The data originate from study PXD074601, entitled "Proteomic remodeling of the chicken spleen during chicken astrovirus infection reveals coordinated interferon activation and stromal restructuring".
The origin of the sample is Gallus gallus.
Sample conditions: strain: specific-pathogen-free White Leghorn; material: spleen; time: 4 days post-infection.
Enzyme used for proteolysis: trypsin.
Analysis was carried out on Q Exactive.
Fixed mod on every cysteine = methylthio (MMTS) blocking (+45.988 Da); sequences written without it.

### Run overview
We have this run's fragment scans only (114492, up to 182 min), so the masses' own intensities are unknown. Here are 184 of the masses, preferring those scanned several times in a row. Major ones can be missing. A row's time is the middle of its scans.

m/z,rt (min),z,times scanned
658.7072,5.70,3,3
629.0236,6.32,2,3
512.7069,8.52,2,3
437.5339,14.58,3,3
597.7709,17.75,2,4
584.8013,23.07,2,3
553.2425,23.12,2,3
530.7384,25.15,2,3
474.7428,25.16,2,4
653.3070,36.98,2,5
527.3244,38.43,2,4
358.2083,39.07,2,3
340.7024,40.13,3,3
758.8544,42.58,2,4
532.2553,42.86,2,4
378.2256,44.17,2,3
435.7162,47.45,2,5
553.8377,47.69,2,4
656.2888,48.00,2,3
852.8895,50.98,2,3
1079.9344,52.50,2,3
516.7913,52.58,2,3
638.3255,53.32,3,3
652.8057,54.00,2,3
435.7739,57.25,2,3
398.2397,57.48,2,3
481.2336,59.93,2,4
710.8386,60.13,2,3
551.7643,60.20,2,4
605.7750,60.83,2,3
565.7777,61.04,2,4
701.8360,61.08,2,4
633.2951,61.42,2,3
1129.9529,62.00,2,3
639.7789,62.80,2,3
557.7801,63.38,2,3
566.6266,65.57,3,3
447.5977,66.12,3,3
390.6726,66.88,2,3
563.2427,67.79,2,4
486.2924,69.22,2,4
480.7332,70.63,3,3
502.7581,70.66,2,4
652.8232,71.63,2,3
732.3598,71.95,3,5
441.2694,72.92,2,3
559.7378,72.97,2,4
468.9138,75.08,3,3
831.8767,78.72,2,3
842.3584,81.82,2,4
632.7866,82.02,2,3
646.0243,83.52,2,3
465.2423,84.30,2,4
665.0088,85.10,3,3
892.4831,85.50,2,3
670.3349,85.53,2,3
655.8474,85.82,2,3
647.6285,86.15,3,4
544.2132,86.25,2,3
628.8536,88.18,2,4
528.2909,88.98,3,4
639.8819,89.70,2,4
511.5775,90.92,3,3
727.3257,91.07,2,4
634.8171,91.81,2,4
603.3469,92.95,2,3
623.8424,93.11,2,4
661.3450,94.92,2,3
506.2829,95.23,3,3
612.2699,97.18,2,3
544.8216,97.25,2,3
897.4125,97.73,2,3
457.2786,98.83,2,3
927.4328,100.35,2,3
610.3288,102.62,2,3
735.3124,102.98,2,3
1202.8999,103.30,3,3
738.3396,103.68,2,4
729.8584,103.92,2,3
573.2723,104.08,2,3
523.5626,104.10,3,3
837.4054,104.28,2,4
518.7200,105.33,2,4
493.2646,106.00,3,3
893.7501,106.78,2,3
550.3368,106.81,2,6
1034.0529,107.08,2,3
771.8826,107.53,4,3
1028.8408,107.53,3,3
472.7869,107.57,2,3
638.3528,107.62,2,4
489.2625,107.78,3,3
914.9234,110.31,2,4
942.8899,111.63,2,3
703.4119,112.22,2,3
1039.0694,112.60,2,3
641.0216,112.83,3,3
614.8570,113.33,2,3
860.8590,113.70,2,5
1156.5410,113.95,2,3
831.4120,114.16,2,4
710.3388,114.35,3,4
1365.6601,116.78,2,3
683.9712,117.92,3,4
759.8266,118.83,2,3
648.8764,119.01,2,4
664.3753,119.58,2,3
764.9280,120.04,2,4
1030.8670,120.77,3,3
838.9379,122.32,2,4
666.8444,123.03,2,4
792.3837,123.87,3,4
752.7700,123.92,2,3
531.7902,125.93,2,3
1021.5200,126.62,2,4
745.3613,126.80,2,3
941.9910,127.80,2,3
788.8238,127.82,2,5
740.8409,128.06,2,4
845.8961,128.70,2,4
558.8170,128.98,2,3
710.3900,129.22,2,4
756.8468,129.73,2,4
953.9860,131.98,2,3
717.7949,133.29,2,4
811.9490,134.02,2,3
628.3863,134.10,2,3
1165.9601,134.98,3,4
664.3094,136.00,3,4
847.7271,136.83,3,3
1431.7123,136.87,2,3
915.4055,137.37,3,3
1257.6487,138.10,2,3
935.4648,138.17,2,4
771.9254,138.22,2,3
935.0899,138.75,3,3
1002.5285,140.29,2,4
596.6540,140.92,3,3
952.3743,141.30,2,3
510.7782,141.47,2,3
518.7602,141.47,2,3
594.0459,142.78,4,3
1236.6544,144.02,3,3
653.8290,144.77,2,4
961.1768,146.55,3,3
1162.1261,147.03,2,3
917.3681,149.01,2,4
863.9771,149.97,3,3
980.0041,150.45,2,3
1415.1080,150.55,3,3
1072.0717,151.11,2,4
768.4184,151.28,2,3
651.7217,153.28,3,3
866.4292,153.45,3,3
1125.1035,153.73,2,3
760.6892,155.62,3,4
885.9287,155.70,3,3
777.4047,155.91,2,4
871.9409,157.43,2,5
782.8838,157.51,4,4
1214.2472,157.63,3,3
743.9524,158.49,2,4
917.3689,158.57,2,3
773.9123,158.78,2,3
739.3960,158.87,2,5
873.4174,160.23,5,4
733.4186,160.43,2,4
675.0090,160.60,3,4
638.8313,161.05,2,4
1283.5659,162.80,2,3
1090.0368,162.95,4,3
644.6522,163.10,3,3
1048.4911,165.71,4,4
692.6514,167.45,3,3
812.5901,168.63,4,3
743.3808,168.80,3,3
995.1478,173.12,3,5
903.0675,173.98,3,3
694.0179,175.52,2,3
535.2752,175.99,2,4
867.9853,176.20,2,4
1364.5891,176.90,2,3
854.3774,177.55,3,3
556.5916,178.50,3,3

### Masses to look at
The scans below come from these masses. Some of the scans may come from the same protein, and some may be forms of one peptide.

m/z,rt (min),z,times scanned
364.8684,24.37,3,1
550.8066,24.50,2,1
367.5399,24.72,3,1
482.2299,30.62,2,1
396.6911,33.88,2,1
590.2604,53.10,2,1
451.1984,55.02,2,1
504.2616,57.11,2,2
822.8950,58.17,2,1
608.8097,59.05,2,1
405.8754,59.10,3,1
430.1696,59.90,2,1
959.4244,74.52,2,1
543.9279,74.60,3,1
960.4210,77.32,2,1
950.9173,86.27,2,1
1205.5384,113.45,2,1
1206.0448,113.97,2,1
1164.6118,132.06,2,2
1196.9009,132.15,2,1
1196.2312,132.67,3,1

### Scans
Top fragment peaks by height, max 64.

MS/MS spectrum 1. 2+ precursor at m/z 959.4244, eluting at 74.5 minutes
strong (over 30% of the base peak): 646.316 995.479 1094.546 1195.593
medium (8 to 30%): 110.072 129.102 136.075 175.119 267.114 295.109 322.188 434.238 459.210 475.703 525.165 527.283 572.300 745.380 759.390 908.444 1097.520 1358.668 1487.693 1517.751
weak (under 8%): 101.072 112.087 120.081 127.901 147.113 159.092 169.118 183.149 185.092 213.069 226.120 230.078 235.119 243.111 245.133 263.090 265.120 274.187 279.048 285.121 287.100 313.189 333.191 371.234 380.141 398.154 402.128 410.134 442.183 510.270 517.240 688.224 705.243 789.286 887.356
Possible sequences:
1) DNGDGTYTVSYVPDTTGR, probability 99%
Source protein: Filamin (Q90WF1)
Peak identities: 112.087 Imm-R-NH3; 136.075 Imm-Y; 175.119 y(1); 230.078 b(2); 265.120 int(TY); 287.100 b(3); 333.191 y(3); 402.128 b(4); 434.238 y(4); 646.316 y(6); 705.243 b(7)-H2O; 745.380 y(7); 908.444 y(8); 995.479 y(9); 1094.546 y(10); 1195.593 y(11); 1358.668 y(12)

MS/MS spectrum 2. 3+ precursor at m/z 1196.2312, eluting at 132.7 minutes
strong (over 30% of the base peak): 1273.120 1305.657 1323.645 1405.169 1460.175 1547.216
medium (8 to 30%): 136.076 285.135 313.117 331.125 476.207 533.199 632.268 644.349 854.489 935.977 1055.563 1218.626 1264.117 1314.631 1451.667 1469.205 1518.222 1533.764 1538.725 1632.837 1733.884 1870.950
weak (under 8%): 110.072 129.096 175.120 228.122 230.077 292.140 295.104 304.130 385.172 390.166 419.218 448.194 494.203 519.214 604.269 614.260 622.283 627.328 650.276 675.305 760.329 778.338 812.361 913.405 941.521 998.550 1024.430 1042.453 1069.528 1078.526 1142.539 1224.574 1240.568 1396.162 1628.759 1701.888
Possible sequences:
1) GDGTYGVQYTPYEEGVHTVEVSYGGSPLPAGPFR, probability 99%
Source protein: Filamin (Q90WF1)
Peak identities: 110.072 Imm-H; 136.076 Imm-Y; 175.120 y(1); 230.077 b(3); 313.117 b(4)-H2O; 331.125 b(4); 390.166 int(PYE); 533.199 b(6)-H2O; 622.283 a(7); 627.328 y(6)-NH3; 632.268 b(7)-H2O; 644.349 y(6); 650.276 b(7); 760.329 b(8)-H2O; 778.338 b(8); 854.489 y(8); 935.977 y(18)²⁺; 941.521 y(9); 998.550 y(10); 1024.430 b(10)-H2O; 1042.453 b(10); 1055.563 y(11); 1069.528 y(21)-H2O²⁺; 1218.626 y(12); 1264.117 y(24)-H2O²⁺; 1273.120 y(24)²⁺; 1305.657 y(13); 1314.631 y(25)-H2O²⁺; 1323.645 y(25)²⁺; 1396.162 y(26)-H2O²⁺; 1405.169 y(26)²⁺; 1469.205 y(27)²⁺; 1533.764 y(15); 1538.725 y(29)-NH3²⁺; 1547.216 b(30)-H2O²⁺; 1632.837 y(16); 1733.884 y(17); 1870.950 y(18)

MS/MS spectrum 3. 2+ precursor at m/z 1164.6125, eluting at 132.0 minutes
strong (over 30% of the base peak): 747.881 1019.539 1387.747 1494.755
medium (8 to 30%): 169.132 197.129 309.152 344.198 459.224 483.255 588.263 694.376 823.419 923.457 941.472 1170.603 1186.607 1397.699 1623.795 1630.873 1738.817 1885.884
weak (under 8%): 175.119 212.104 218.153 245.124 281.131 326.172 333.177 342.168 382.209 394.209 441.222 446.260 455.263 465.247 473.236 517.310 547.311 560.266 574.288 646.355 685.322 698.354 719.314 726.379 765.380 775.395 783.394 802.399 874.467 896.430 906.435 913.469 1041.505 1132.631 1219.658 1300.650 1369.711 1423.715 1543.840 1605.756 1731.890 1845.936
Possible sequences:
1) ASGPGLNTSGVPASLPVEFTIDAK, probability 99%
Source protein: Filamin (Q90WF1)
Peak identities: 212.104 int(GPG); 218.153 y(2); 326.172 int(PVE); 333.177 y(3); 382.209 int(PGLN); 446.260 y(4); 455.263 a(6); 465.247 b(6)-H2O; 483.255 b(6); 547.311 y(5); 574.288 int(PVEFT); 694.376 y(6); 698.354 b(8); 823.419 y(7); 913.469 a(11); 923.457 b(11)-H2O; 941.472 b(11); 1019.539 y(9); 1132.631 y(10); 1219.658 y(11); 1387.747 y(13); 1543.840 y(15); 1630.873 y(16); 1845.936 y(18)
Probably mixed in: MLPVFDEPPNPTNVEETLQR [z=2] - 175.119 y(1); 517.310 y(4); 646.355 y(5); 775.395 y(6); 874.467 y(7); 1186.607 y(10); 1300.650 y(11); 1397.699 y(12); 1494.755 y(13); 1623.795 y(14); 1738.817 y(15); 1885.884 y(16)

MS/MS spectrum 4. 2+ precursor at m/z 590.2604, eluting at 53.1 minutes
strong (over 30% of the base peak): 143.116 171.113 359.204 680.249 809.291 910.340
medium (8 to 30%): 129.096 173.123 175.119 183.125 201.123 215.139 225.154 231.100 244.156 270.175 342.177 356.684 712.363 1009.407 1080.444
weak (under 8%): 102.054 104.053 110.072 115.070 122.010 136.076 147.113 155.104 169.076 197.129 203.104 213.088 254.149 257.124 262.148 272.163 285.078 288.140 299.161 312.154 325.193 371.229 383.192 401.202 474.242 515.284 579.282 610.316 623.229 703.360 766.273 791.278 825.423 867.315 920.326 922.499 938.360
Possible sequences:
1) VAVTEGCDPSR, probability 99%
Source protein: Filamin (Q90WF1)
Peak identities: 102.054 Imm-E; 143.116 a(2); 171.113 b(2); 175.119 y(1); 201.123 int(VT); 203.104 int(TE-CO); 213.088 int(DP); 231.100 int(TE); 262.148 y(2); 342.177 y(3)-NH3; 359.204 y(3); 371.229 b(4); 401.202 int(AVTE); 623.229 y(5); 680.249 y(6); 791.278 y(7)-H2O; 809.291 y(7); 910.340 y(8); 1009.407 y(9); 1080.444 y(10)

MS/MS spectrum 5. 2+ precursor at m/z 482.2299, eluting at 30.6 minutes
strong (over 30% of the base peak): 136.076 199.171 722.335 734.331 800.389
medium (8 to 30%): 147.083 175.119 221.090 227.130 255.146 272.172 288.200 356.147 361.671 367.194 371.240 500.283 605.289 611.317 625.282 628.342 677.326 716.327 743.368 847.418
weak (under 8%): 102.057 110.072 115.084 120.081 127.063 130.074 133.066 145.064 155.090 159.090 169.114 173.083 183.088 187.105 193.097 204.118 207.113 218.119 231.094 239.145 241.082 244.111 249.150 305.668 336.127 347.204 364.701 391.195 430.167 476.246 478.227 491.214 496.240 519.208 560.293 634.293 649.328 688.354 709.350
Possible sequences:
1) YGDQEVPR, probability 99%
Source protein: Filamin (Q90WF1)
Peak identities: 136.076 Imm-Y; 175.119 y(1); 193.097 a(2); 221.090 b(2); 255.146 y(2)-NH3; 272.172 y(2); 305.668 y(5)-H2O²⁺; 371.240 y(3); 500.283 y(4); 611.317 y(5)-NH3; 628.342 y(5); 743.368 y(6); 800.389 y(7)

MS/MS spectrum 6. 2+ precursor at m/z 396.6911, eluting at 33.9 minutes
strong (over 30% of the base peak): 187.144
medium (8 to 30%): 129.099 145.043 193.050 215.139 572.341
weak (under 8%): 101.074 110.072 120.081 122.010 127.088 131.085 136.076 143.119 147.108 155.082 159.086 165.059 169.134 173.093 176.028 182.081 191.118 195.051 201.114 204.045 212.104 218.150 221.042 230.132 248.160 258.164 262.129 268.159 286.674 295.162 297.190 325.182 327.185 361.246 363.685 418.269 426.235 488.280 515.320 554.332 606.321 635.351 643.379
Possible sequences:
1) CAGPGLTK, probability 99%
Source protein: Filamin (Q90WF1)
Peak identities: 122.010 a(1); 212.104 int(GPG); 221.042 b(2); 248.160 y(2); 258.164 y(5)²⁺; 286.674 y(6)²⁺; 361.246 y(3); 418.269 y(4); 515.320 y(5); 554.332 y(6)-H2O; 572.341 y(6); 643.379 y(7)

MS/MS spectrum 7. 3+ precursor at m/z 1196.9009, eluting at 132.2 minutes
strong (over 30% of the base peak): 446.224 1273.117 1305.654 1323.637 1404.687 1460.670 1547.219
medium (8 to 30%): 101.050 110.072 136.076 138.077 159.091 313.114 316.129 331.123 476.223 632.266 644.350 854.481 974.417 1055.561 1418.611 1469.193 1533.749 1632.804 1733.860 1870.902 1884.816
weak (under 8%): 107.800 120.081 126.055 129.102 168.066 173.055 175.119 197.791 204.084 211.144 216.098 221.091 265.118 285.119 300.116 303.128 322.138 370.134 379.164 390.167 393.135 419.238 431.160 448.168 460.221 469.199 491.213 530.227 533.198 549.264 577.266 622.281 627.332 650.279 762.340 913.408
Possible sequences:
1) GDGTYGVQYTPYEEGVHTVEVSYGGSPLPAGPFR isolated at M+2, probability 90%
Source protein: Filamin (Q90WF1)
Peak identities: 110.072 Imm-H; 120.081 Imm-F; 136.076 Imm-Y; 173.055 b(2); 175.119 y(1); 211.144 int(PL); 221.091 int(YG); 265.118 int(TY); 303.128 a(4); 313.114 b(4)-H2O; 322.138 int(GTY); 331.123 b(4); 390.167 int(PYE); 419.238 y(3); 491.213 int(TPYE); 533.198 b(6)-H2O; 622.281 a(7); 627.332 y(6)-NH3; 632.266 b(7)-H2O; 644.350 y(6); 650.279 b(7); 854.481 y(8); 1055.561 y(11); 1273.117 y(24)²⁺; 1305.654 y(13); 1323.637 y(25)²⁺; 1460.670 y(27)-NH3²⁺; 1469.193 y(27)²⁺; 1533.749 y(15); 1547.219 b(30)-H2O²⁺; 1733.860 y(17)

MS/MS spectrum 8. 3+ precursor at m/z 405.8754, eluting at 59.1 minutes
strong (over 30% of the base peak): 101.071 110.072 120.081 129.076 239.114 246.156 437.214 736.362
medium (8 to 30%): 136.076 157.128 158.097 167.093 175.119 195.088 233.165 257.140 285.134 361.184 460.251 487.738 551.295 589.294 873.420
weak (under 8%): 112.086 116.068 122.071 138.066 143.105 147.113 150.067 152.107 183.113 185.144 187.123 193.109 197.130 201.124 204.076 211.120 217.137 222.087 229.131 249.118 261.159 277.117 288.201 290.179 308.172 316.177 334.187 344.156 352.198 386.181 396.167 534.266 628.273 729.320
Possible sequences:
1) GALTHFEVDAR, probability 99%
Source protein: Filamin (Q90WF1)
Peak identities: 101.071 a(2); 110.072 Imm-H; 112.086 Imm-R-NH3; 120.081 Imm-F; 175.119 y(1); 211.120 int(TH-CO); 229.131 y(2)-NH3; 239.114 int(TH); 246.156 y(2); 257.140 int(HF-CO); 277.117 int(FE); 285.134 int(HF); 334.187 int(LTH-H2O); 344.156 y(3)-NH3; 352.198 int(LTH); 361.184 y(3); 386.181 int(THF); 437.214 y(7)²⁺; 460.251 y(4); 487.738 y(8)²⁺; 589.294 y(5); 736.362 y(6); 873.420 y(7)

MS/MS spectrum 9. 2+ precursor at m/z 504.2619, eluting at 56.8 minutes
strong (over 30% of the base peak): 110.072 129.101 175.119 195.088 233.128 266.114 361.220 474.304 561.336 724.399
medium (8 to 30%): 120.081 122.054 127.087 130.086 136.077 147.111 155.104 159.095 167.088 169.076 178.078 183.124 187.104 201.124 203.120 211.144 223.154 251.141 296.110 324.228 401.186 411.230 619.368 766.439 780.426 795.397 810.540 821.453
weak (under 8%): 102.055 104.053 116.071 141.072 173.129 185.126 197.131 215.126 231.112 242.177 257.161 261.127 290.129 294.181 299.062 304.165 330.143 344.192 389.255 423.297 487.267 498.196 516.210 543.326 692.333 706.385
Possible sequences:
1) EGPYSISVR, probability 99%
Source protein: Filamin (Q90WF1)
Peak identities: 102.055 a(1); 136.077 Imm-Y; 175.119 y(1); 257.161 y(2)-NH3; 266.114 b(3)-H2O; 344.192 y(3)-NH3; 361.220 y(3); 411.230 y(7)²⁺; 474.304 y(4); 516.210 b(5)-H2O; 543.326 y(5)-H2O; 561.336 y(5); 706.385 y(6)-H2O; 724.399 y(6); 821.453 y(7)

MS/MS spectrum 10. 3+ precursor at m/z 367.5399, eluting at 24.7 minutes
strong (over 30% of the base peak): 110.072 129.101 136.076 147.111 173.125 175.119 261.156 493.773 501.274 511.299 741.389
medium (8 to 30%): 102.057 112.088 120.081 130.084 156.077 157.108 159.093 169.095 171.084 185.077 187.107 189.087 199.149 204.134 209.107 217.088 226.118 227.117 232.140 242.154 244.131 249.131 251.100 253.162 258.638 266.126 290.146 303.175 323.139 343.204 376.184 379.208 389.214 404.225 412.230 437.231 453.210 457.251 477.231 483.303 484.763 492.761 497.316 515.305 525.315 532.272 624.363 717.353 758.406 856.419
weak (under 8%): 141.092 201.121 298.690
Possible sequences:
1) VSRPAITDNK, probability 99%
Source protein: Filamin (Q90WF1)
Peak identities: 112.088 Imm-R-NH3; 129.101 y(1)-H2O; 130.084 y(1)-NH3; 147.111 y(1); 169.095 b(2)-H2O; 187.107 b(2); 244.131 y(2)-NH3; 261.156 y(2); 343.204 b(3); 376.184 y(3); 412.230 int(SRPA); 477.231 y(4); 483.303 a(5); 492.761 y(9)-NH3²⁺; 501.274 y(9)²⁺; 511.299 b(5); 758.406 y(7)

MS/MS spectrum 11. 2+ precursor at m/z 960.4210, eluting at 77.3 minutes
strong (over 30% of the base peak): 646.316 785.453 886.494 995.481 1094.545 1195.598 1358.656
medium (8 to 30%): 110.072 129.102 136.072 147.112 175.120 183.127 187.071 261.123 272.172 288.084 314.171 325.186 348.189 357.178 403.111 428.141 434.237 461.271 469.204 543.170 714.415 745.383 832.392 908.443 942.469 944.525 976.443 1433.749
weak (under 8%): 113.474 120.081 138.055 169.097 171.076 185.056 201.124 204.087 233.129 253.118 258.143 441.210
Possible sequences:
1) DN(deam)GDGTYTVSYVPDTTGR isolated at M+1, probability 90%
Source protein: Filamin (Q90WF1)
Peak identities: 175.120 y(1); 201.124 int(TV); 288.084 b(3); 403.111 b(4); 434.237 y(4); 543.170 b(6)-H2O; 646.316 y(6); 745.383 y(7); 908.443 y(8); 995.481 y(9); 1094.545 y(10); 1195.598 y(11); 1358.656 y(12)

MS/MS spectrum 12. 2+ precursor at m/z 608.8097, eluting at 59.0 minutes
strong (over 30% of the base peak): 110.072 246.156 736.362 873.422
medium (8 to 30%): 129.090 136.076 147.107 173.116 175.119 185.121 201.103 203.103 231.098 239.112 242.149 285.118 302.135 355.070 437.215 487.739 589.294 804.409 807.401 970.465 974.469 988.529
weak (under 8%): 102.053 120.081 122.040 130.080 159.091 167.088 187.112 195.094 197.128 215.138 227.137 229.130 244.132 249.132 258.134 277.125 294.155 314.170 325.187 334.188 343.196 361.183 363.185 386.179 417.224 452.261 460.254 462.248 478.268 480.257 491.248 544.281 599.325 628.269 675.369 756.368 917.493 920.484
Possible sequences:
1) GALTHFEVDAR isolated at M+1, probability 99%
Source protein: Filamin (Q90WF1)
Peak identities: 110.072 Imm-H; 120.081 Imm-F; 175.119 y(1); 197.128 int(LT-H2O); 215.138 int(LT); 229.130 y(2)-NH3; 239.112 int(TH); 242.149 b(3); 246.156 y(2); 314.170 b(6)²⁺; 325.187 b(4)-H2O; 343.196 b(4); 361.183 y(3); 437.215 y(7)²⁺; 452.261 a(5); 460.254 y(4); 462.248 b(5)-H2O; 480.257 b(5); 487.739 y(8)²⁺; 544.281 y(9)²⁺; 589.294 y(5); 736.362 y(6); 756.368 b(7); 873.422 y(7); 970.465 b(9); 974.469 y(8)

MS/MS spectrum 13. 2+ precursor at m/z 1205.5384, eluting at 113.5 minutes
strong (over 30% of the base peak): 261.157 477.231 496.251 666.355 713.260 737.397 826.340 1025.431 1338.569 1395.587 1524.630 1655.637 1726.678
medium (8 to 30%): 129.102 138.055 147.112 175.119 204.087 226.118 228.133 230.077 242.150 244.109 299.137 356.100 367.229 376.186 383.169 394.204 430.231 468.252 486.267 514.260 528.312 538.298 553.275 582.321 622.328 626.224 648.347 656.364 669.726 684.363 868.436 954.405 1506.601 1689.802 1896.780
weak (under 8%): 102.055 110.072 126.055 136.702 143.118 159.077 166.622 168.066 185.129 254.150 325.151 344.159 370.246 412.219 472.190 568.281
Possible sequences:
1) GAGTGGLGLAMEGPSEAQLSCTDNK, probability 99%
Source protein: Filamin (Q90WF1)
Peak identities: 102.055 Imm-E; 129.102 y(1)-H2O; 147.112 y(1); 159.077 int(GT); 185.129 int(LA); 228.133 int(GGL); 230.077 int(DN); 242.150 int(QL); 261.157 y(2); 344.159 b(5); 376.186 y(3); 383.169 b(6)-H2O; 477.231 y(4); 486.267 a(7); 496.251 b(7)-H2O; 514.260 b(7); 553.275 b(8)-H2O; 626.224 y(5); 666.355 b(9)-H2O; 684.363 b(9); 713.260 y(6); 737.397 b(10)-H2O; 826.340 y(7); 868.436 b(11)-H2O; 954.405 y(8); 1025.431 y(9); 1338.569 y(12); 1395.587 y(13); 1506.601 y(14)-H2O; 1524.630 y(14); 1726.678 y(16); 1896.780 y(18)

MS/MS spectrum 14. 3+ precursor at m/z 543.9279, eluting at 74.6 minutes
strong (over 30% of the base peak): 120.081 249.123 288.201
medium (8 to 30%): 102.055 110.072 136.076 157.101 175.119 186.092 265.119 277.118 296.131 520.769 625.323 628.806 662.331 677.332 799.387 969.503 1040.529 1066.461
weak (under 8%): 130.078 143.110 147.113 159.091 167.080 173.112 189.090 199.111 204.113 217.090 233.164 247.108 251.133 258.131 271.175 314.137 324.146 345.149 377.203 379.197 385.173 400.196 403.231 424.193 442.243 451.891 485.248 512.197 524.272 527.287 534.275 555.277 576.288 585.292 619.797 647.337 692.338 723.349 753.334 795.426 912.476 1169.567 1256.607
Possible sequences:
1) FEPSEAGLHQMDIR, probability 99%
Source protein: Filamin (Q90WF1)
Peak identities: 102.055 Imm-E; 110.072 Imm-H; 120.081 Imm-F; 175.119 y(1); 249.123 a(2); 271.175 y(2)-NH3; 277.118 b(2); 288.201 y(2); 314.137 int(EPS); 385.173 int(PSEA); 400.196 y(6)²⁺; 403.231 y(3); 451.891 y(12)³⁺; 485.248 y(8)²⁺; 520.769 y(9)²⁺; 534.275 y(4); 555.277 int(PSEAGL); 576.288 y(10)-H2O²⁺; 585.292 y(10)²⁺; 619.797 y(11)-H2O²⁺; 628.806 y(11)²⁺; 662.331 y(5); 677.332 y(12)²⁺; 799.387 y(6); 912.476 y(7); 969.503 y(8); 1040.529 y(9); 1169.567 y(10); 1256.607 y(11)

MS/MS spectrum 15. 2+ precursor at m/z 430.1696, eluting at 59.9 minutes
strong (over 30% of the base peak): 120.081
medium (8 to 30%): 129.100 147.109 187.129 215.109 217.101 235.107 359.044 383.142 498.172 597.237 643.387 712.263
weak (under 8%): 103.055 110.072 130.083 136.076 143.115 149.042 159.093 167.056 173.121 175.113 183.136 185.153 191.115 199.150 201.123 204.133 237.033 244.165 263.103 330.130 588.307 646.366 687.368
Possible sequences:
1) FDVDCSK, probability 99%
Source protein: Filamin (Q90WF1)
Peak identities: 120.081 Imm-F; 235.107 a(2); 263.103 b(2); 330.130 int(DVD); 383.142 y(3); 498.172 y(4); 597.237 y(5); 712.263 y(6)

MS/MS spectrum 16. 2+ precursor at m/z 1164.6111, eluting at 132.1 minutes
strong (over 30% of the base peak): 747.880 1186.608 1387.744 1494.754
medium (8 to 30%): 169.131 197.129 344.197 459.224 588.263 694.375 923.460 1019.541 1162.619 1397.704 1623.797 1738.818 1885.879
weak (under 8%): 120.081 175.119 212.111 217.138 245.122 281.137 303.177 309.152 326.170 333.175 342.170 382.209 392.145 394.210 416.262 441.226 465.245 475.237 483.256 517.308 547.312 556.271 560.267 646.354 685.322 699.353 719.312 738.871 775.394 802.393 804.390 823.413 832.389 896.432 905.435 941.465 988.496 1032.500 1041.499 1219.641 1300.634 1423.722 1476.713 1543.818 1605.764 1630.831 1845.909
Same precursor as scan 3 and at about the same time. Shared peaks include scan 3's y(3), y(5), y(6), y(7), y(9), y(11), y(13) and y(15).
Possible sequences:
1) ASGPGLNTSGVPASLPVEFTIDAK, probability 90%
Source protein: Filamin (Q90WF1)
Peak identities: 120.081 Imm-F; 326.170 int(PVE); 333.175 y(3); 382.209 int(PGLN); 465.245 b(6)-H2O; 483.256 b(6); 547.312 y(5); 694.375 y(6); 823.413 y(7); 923.460 b(11)-H2O; 941.465 b(11); 1019.541 y(9); 1219.641 y(11); 1387.744 y(13); 1543.818 y(15)
Probably mixed in: MLPVFDEPPNPTNVEETLQR [z=2] - 175.119 y(1); 303.177 y(2); 416.262 y(3); 517.308 y(4); 646.354 y(5); 775.394 y(6); 832.389 b(7); 1186.608 y(10); 1397.704 y(12); 1494.754 y(13); 1623.797 y(14); 1738.818 y(15); 1885.879 y(16)

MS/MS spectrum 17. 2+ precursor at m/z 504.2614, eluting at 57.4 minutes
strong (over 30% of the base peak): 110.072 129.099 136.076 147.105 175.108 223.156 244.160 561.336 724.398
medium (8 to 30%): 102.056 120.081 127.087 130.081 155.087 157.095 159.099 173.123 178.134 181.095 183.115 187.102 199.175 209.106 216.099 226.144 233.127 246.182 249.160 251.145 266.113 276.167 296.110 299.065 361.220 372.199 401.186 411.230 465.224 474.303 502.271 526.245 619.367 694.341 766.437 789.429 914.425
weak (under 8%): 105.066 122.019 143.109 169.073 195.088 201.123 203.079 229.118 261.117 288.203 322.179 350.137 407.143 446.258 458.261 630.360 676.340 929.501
The same precursor as scan 9. The peaks in common include that scan's y(3), y(4), y(5), y(6) and y(7)²⁺.
Possible sequences:
1) EGPYSISVR, probability 99%
Source protein: Filamin (Q90WF1)
Peak identities: 102.056 a(1); 136.076 Imm-Y; 266.113 b(3)-H2O; 361.220 y(3); 411.230 y(7)²⁺; 474.303 y(4); 561.336 y(5); 724.398 y(6)

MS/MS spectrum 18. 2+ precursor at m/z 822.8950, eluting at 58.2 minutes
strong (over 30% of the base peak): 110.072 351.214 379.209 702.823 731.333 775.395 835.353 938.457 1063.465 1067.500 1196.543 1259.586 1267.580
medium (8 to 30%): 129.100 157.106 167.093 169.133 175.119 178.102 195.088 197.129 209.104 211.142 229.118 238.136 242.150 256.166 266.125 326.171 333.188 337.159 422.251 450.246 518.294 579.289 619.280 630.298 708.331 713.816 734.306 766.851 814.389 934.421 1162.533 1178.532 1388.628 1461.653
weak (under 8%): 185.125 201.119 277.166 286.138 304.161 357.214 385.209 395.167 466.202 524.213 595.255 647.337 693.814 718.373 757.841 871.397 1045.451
Possible sequences:
1) GVVEPVEVTDNGDGTR isolated at M+1, probability 99%
Source protein: Filamin (Q90WF1)
Peak identities: 129.100 a(2); 175.119 y(1); 256.166 b(3); 326.171 int(VEP); 333.188 y(3); 357.214 a(4); 385.209 b(4); 619.280 y(6); 630.298 y(12)²⁺; 734.306 y(7); 835.353 y(8); 934.421 y(9); 1045.451 y(10)-H2O; 1063.465 y(10); 1162.533 y(11); 1259.586 y(12); 1388.628 y(13)

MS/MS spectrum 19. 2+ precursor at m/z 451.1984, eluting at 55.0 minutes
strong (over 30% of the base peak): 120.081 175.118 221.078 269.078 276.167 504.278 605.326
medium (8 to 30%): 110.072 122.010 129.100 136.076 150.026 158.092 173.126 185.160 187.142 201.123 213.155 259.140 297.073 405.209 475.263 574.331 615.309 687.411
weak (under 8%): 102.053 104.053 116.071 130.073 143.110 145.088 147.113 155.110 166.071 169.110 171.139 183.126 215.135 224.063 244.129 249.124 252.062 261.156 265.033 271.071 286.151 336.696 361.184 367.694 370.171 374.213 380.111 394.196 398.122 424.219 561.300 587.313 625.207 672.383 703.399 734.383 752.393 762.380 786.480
Possible sequences:
1) CFTVETR, probability 99%
Source protein: Filamin (Q90WF1)
Peak identities: 120.081 Imm-F; 122.010 a(1); 158.092 y(1)-NH3; 175.118 y(1); 201.123 int(TV); 244.129 y(4)-NH3²⁺; 249.124 int(FT); 259.140 y(2)-NH3; 269.078 a(2); 276.167 y(2); 297.073 b(2); 367.694 y(6)-H2O²⁺; 380.111 b(3)-H2O; 398.122 b(3); 405.209 y(3); 504.278 y(4); 587.313 y(5)-H2O; 605.326 y(5); 734.383 y(6)-H2O; 752.393 y(6)

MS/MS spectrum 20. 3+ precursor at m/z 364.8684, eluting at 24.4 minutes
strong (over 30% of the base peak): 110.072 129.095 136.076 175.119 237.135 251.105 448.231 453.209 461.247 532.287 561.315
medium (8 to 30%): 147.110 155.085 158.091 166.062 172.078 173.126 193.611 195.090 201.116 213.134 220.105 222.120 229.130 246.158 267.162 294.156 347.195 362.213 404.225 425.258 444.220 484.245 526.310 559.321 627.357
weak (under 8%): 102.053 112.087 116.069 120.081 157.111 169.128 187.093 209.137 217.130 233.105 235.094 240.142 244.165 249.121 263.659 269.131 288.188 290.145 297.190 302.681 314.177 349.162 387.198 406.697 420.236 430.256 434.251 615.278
Possible sequences:
1) VHGPGIAGGTAR, probability 99%
Source protein: Filamin (Q90WF1)
Peak identities: 110.072 Imm-H; 112.087 Imm-R-NH3; 158.091 y(1)-NH3; 175.119 y(1); 193.611 y(4)-H2O²⁺; 195.090 int(HG); 222.120 y(5)-H2O²⁺; 229.130 y(2)-NH3; 237.135 b(2); 246.158 y(2); 294.156 b(3); 349.162 int(HGPG); 387.198 y(4)-NH3; 404.225 y(4); 420.236 a(5); 444.220 y(5)-NH3; 448.231 b(5); 461.247 y(5); 532.287 y(6); 561.315 b(6); 627.357 y(7)-H2O

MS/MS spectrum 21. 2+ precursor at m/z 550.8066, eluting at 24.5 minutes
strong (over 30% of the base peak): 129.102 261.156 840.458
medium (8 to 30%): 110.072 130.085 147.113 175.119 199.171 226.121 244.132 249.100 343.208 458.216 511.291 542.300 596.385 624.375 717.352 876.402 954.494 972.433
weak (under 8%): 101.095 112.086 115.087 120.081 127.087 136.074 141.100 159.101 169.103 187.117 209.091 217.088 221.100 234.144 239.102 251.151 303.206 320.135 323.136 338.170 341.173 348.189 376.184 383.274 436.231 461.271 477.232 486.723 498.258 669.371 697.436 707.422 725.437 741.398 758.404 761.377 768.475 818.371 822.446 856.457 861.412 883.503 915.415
The same neutral mass as scan 10, at another charge and at about the same time. Shared peaks include that scan's b(3), y(1), y(2), y(3), y(4) and y(7).
Possible sequences:
1) VSRPAITDNK, probability 99%
Source protein: Filamin (Q90WF1)
Peak identities: 112.086 Imm-R-NH3; 129.102 y(1)-H2O; 130.085 y(1)-NH3; 147.113 y(1); 244.132 y(2)-NH3; 261.156 y(2); 343.208 b(3); 376.184 y(3); 477.232 y(4); 498.258 int(PAITD); 542.300 parent-NH3²⁺; 596.385 a(6); 624.375 b(6); 697.436 a(7); 707.422 b(7)-H2O; 725.437 b(7); 758.404 y(7); 822.446 b(8)-H2O; 840.458 b(8); 954.494 b(9)

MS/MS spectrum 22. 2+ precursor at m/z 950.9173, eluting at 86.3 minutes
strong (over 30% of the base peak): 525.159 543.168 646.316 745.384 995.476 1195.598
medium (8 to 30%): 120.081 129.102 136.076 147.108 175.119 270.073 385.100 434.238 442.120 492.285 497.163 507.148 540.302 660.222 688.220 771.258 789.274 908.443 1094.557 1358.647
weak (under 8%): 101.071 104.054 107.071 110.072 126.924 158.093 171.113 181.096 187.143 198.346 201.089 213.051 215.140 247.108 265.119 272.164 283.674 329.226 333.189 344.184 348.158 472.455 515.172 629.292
Relative to scan 1, this peptide measures about 17.01 Da lighter. The peaks in common include scan 1's y(4), y(6), y(7), y(8), y(9), y(10), y(11) and y(12).
Possible sequences:
1) DN(-nh3)GDGTYTVSYVPDTTGR, probability 75%
Source protein: Filamin (Q90WF1), if the peptide is right
Peak identities: 136.076 Imm-Y; 158.093 y(1)-NH3; 175.119 y(1); 213.051 b(2); 247.108 int(TY-H2O); 265.119 int(TY); 270.073 b(3); 333.189 y(3); 385.100 b(4); 434.238 y(4); 442.120 b(5); 515.172 a(6); 525.159 b(6)-H2O; 543.168 b(6); 629.292 y(6)-NH3; 646.316 y(6); 688.220 b(7)-H2O; 745.384 y(7); 789.274 b(8)-H2O; 908.443 y(8); 995.476 y(9); 1094.557 y(10); 1195.598 y(11); 1358.647 y(12)

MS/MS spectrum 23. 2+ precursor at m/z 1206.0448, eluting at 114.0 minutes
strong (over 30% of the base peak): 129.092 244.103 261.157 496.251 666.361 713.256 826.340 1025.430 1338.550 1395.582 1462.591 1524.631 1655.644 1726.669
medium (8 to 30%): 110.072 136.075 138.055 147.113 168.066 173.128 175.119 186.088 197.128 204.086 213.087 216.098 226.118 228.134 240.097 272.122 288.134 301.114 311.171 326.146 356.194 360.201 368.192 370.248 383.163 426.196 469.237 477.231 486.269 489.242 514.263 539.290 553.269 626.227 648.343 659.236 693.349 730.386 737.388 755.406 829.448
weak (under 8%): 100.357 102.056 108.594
Possible sequences:
1) GAGTGGLGLAMEGPSEAQLSCTDNK isolated at M+1, probability 99%
Source protein: Filamin (Q90WF1)
Peak identities: 102.056 Imm-E; 147.113 y(1); 186.088 b(3); 216.098 int(GTG); 228.134 int(GGL); 261.157 y(2); 326.146 b(5)-H2O; 383.163 b(6)-H2O; 477.231 y(4); 486.269 a(7); 496.251 b(7)-H2O; 514.263 b(7); 553.269 b(8)-H2O; 626.227 y(5); 666.361 b(9)-H2O; 713.256 y(6); 737.388 b(10)-H2O; 755.406 b(10); 826.340 y(7); 1025.430 y(9); 1338.550 y(12); 1395.582 y(13); 1524.631 y(14); 1655.644 y(15)

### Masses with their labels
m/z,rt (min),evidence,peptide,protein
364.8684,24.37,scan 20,VHGPGIAGGTAR,Filamin (Q90WF1)
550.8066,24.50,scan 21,VSRPAITDNK,Filamin (Q90WF1)
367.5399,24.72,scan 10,VSRPAITDNK,Filamin (Q90WF1)
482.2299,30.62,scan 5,YGDQEVPR,Filamin (Q90WF1)
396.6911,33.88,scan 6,CAGPGLTK,Filamin (Q90WF1)
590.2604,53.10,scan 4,VAVTEGCDPSR,Filamin (Q90WF1)
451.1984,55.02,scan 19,CFTVETR,Filamin (Q90WF1)
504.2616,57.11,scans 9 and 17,EGPYSISVR,Filamin (Q90WF1)
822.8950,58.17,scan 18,GVVEPVEVTDNGDGTR isolated at M+1,Filamin (Q90WF1)
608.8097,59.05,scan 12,GALTHFEVDAR isolated at M+1,Filamin (Q90WF1)
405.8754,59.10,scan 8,GALTHFEVDAR,Filamin (Q90WF1)
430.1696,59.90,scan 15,FDVDCSK,Filamin (Q90WF1)
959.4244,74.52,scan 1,DNGDGTYTVSYVPDTTGR,Filamin (Q90WF1)
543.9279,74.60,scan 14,FEPSEAGLHQMDIR,Filamin (Q90WF1)
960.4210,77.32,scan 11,DN(deam)GDGTYTVSYVPDTTGR isolated at M+1,Filamin (Q90WF1)
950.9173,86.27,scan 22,DN(-nh3)GDGTYTVSYVPDTTGR (uncertain),"Filamin (Q90WF1), if the peptide is right"
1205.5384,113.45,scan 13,GAGTGGLGLAMEGPSEAQLSCTDNK,Filamin (Q90WF1)
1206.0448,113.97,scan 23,GAGTGGLGLAMEGPSEAQLSCTDNK isolated at M+1,Filamin (Q90WF1)
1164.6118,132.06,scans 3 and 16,ASGPGLNTSGVPASLPVEFTIDAK,Filamin (Q90WF1)
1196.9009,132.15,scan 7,GDGTYGVQYTPYEEGVHTVEVSYGGSPLPAGPFR isolated at M+2,Filamin (Q90WF1)
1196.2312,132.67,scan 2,GDGTYGVQYTPYEEGVHTVEVSYGGSPLPAGPFR,Filamin (Q90WF1)

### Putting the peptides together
- Scans 1, 2, 3, 4, 5, 6, 7, 8, 9, 10, 11, 12, 13, 14, 15, 16, 17, 18, 19, 20, 21 and 23: 15 peptides of Filamin (Q90WF1). These scans cover residues 1257-1267, 1297-1341, 1344-1355, 1359-1390, 1443-1450, 1461-1467, 1482-1497, 1506-1522, 1540-1563, 1588-1605, 1764-1773 and 1781-1794 of its 2610 residues. Scan 22 may belong here too.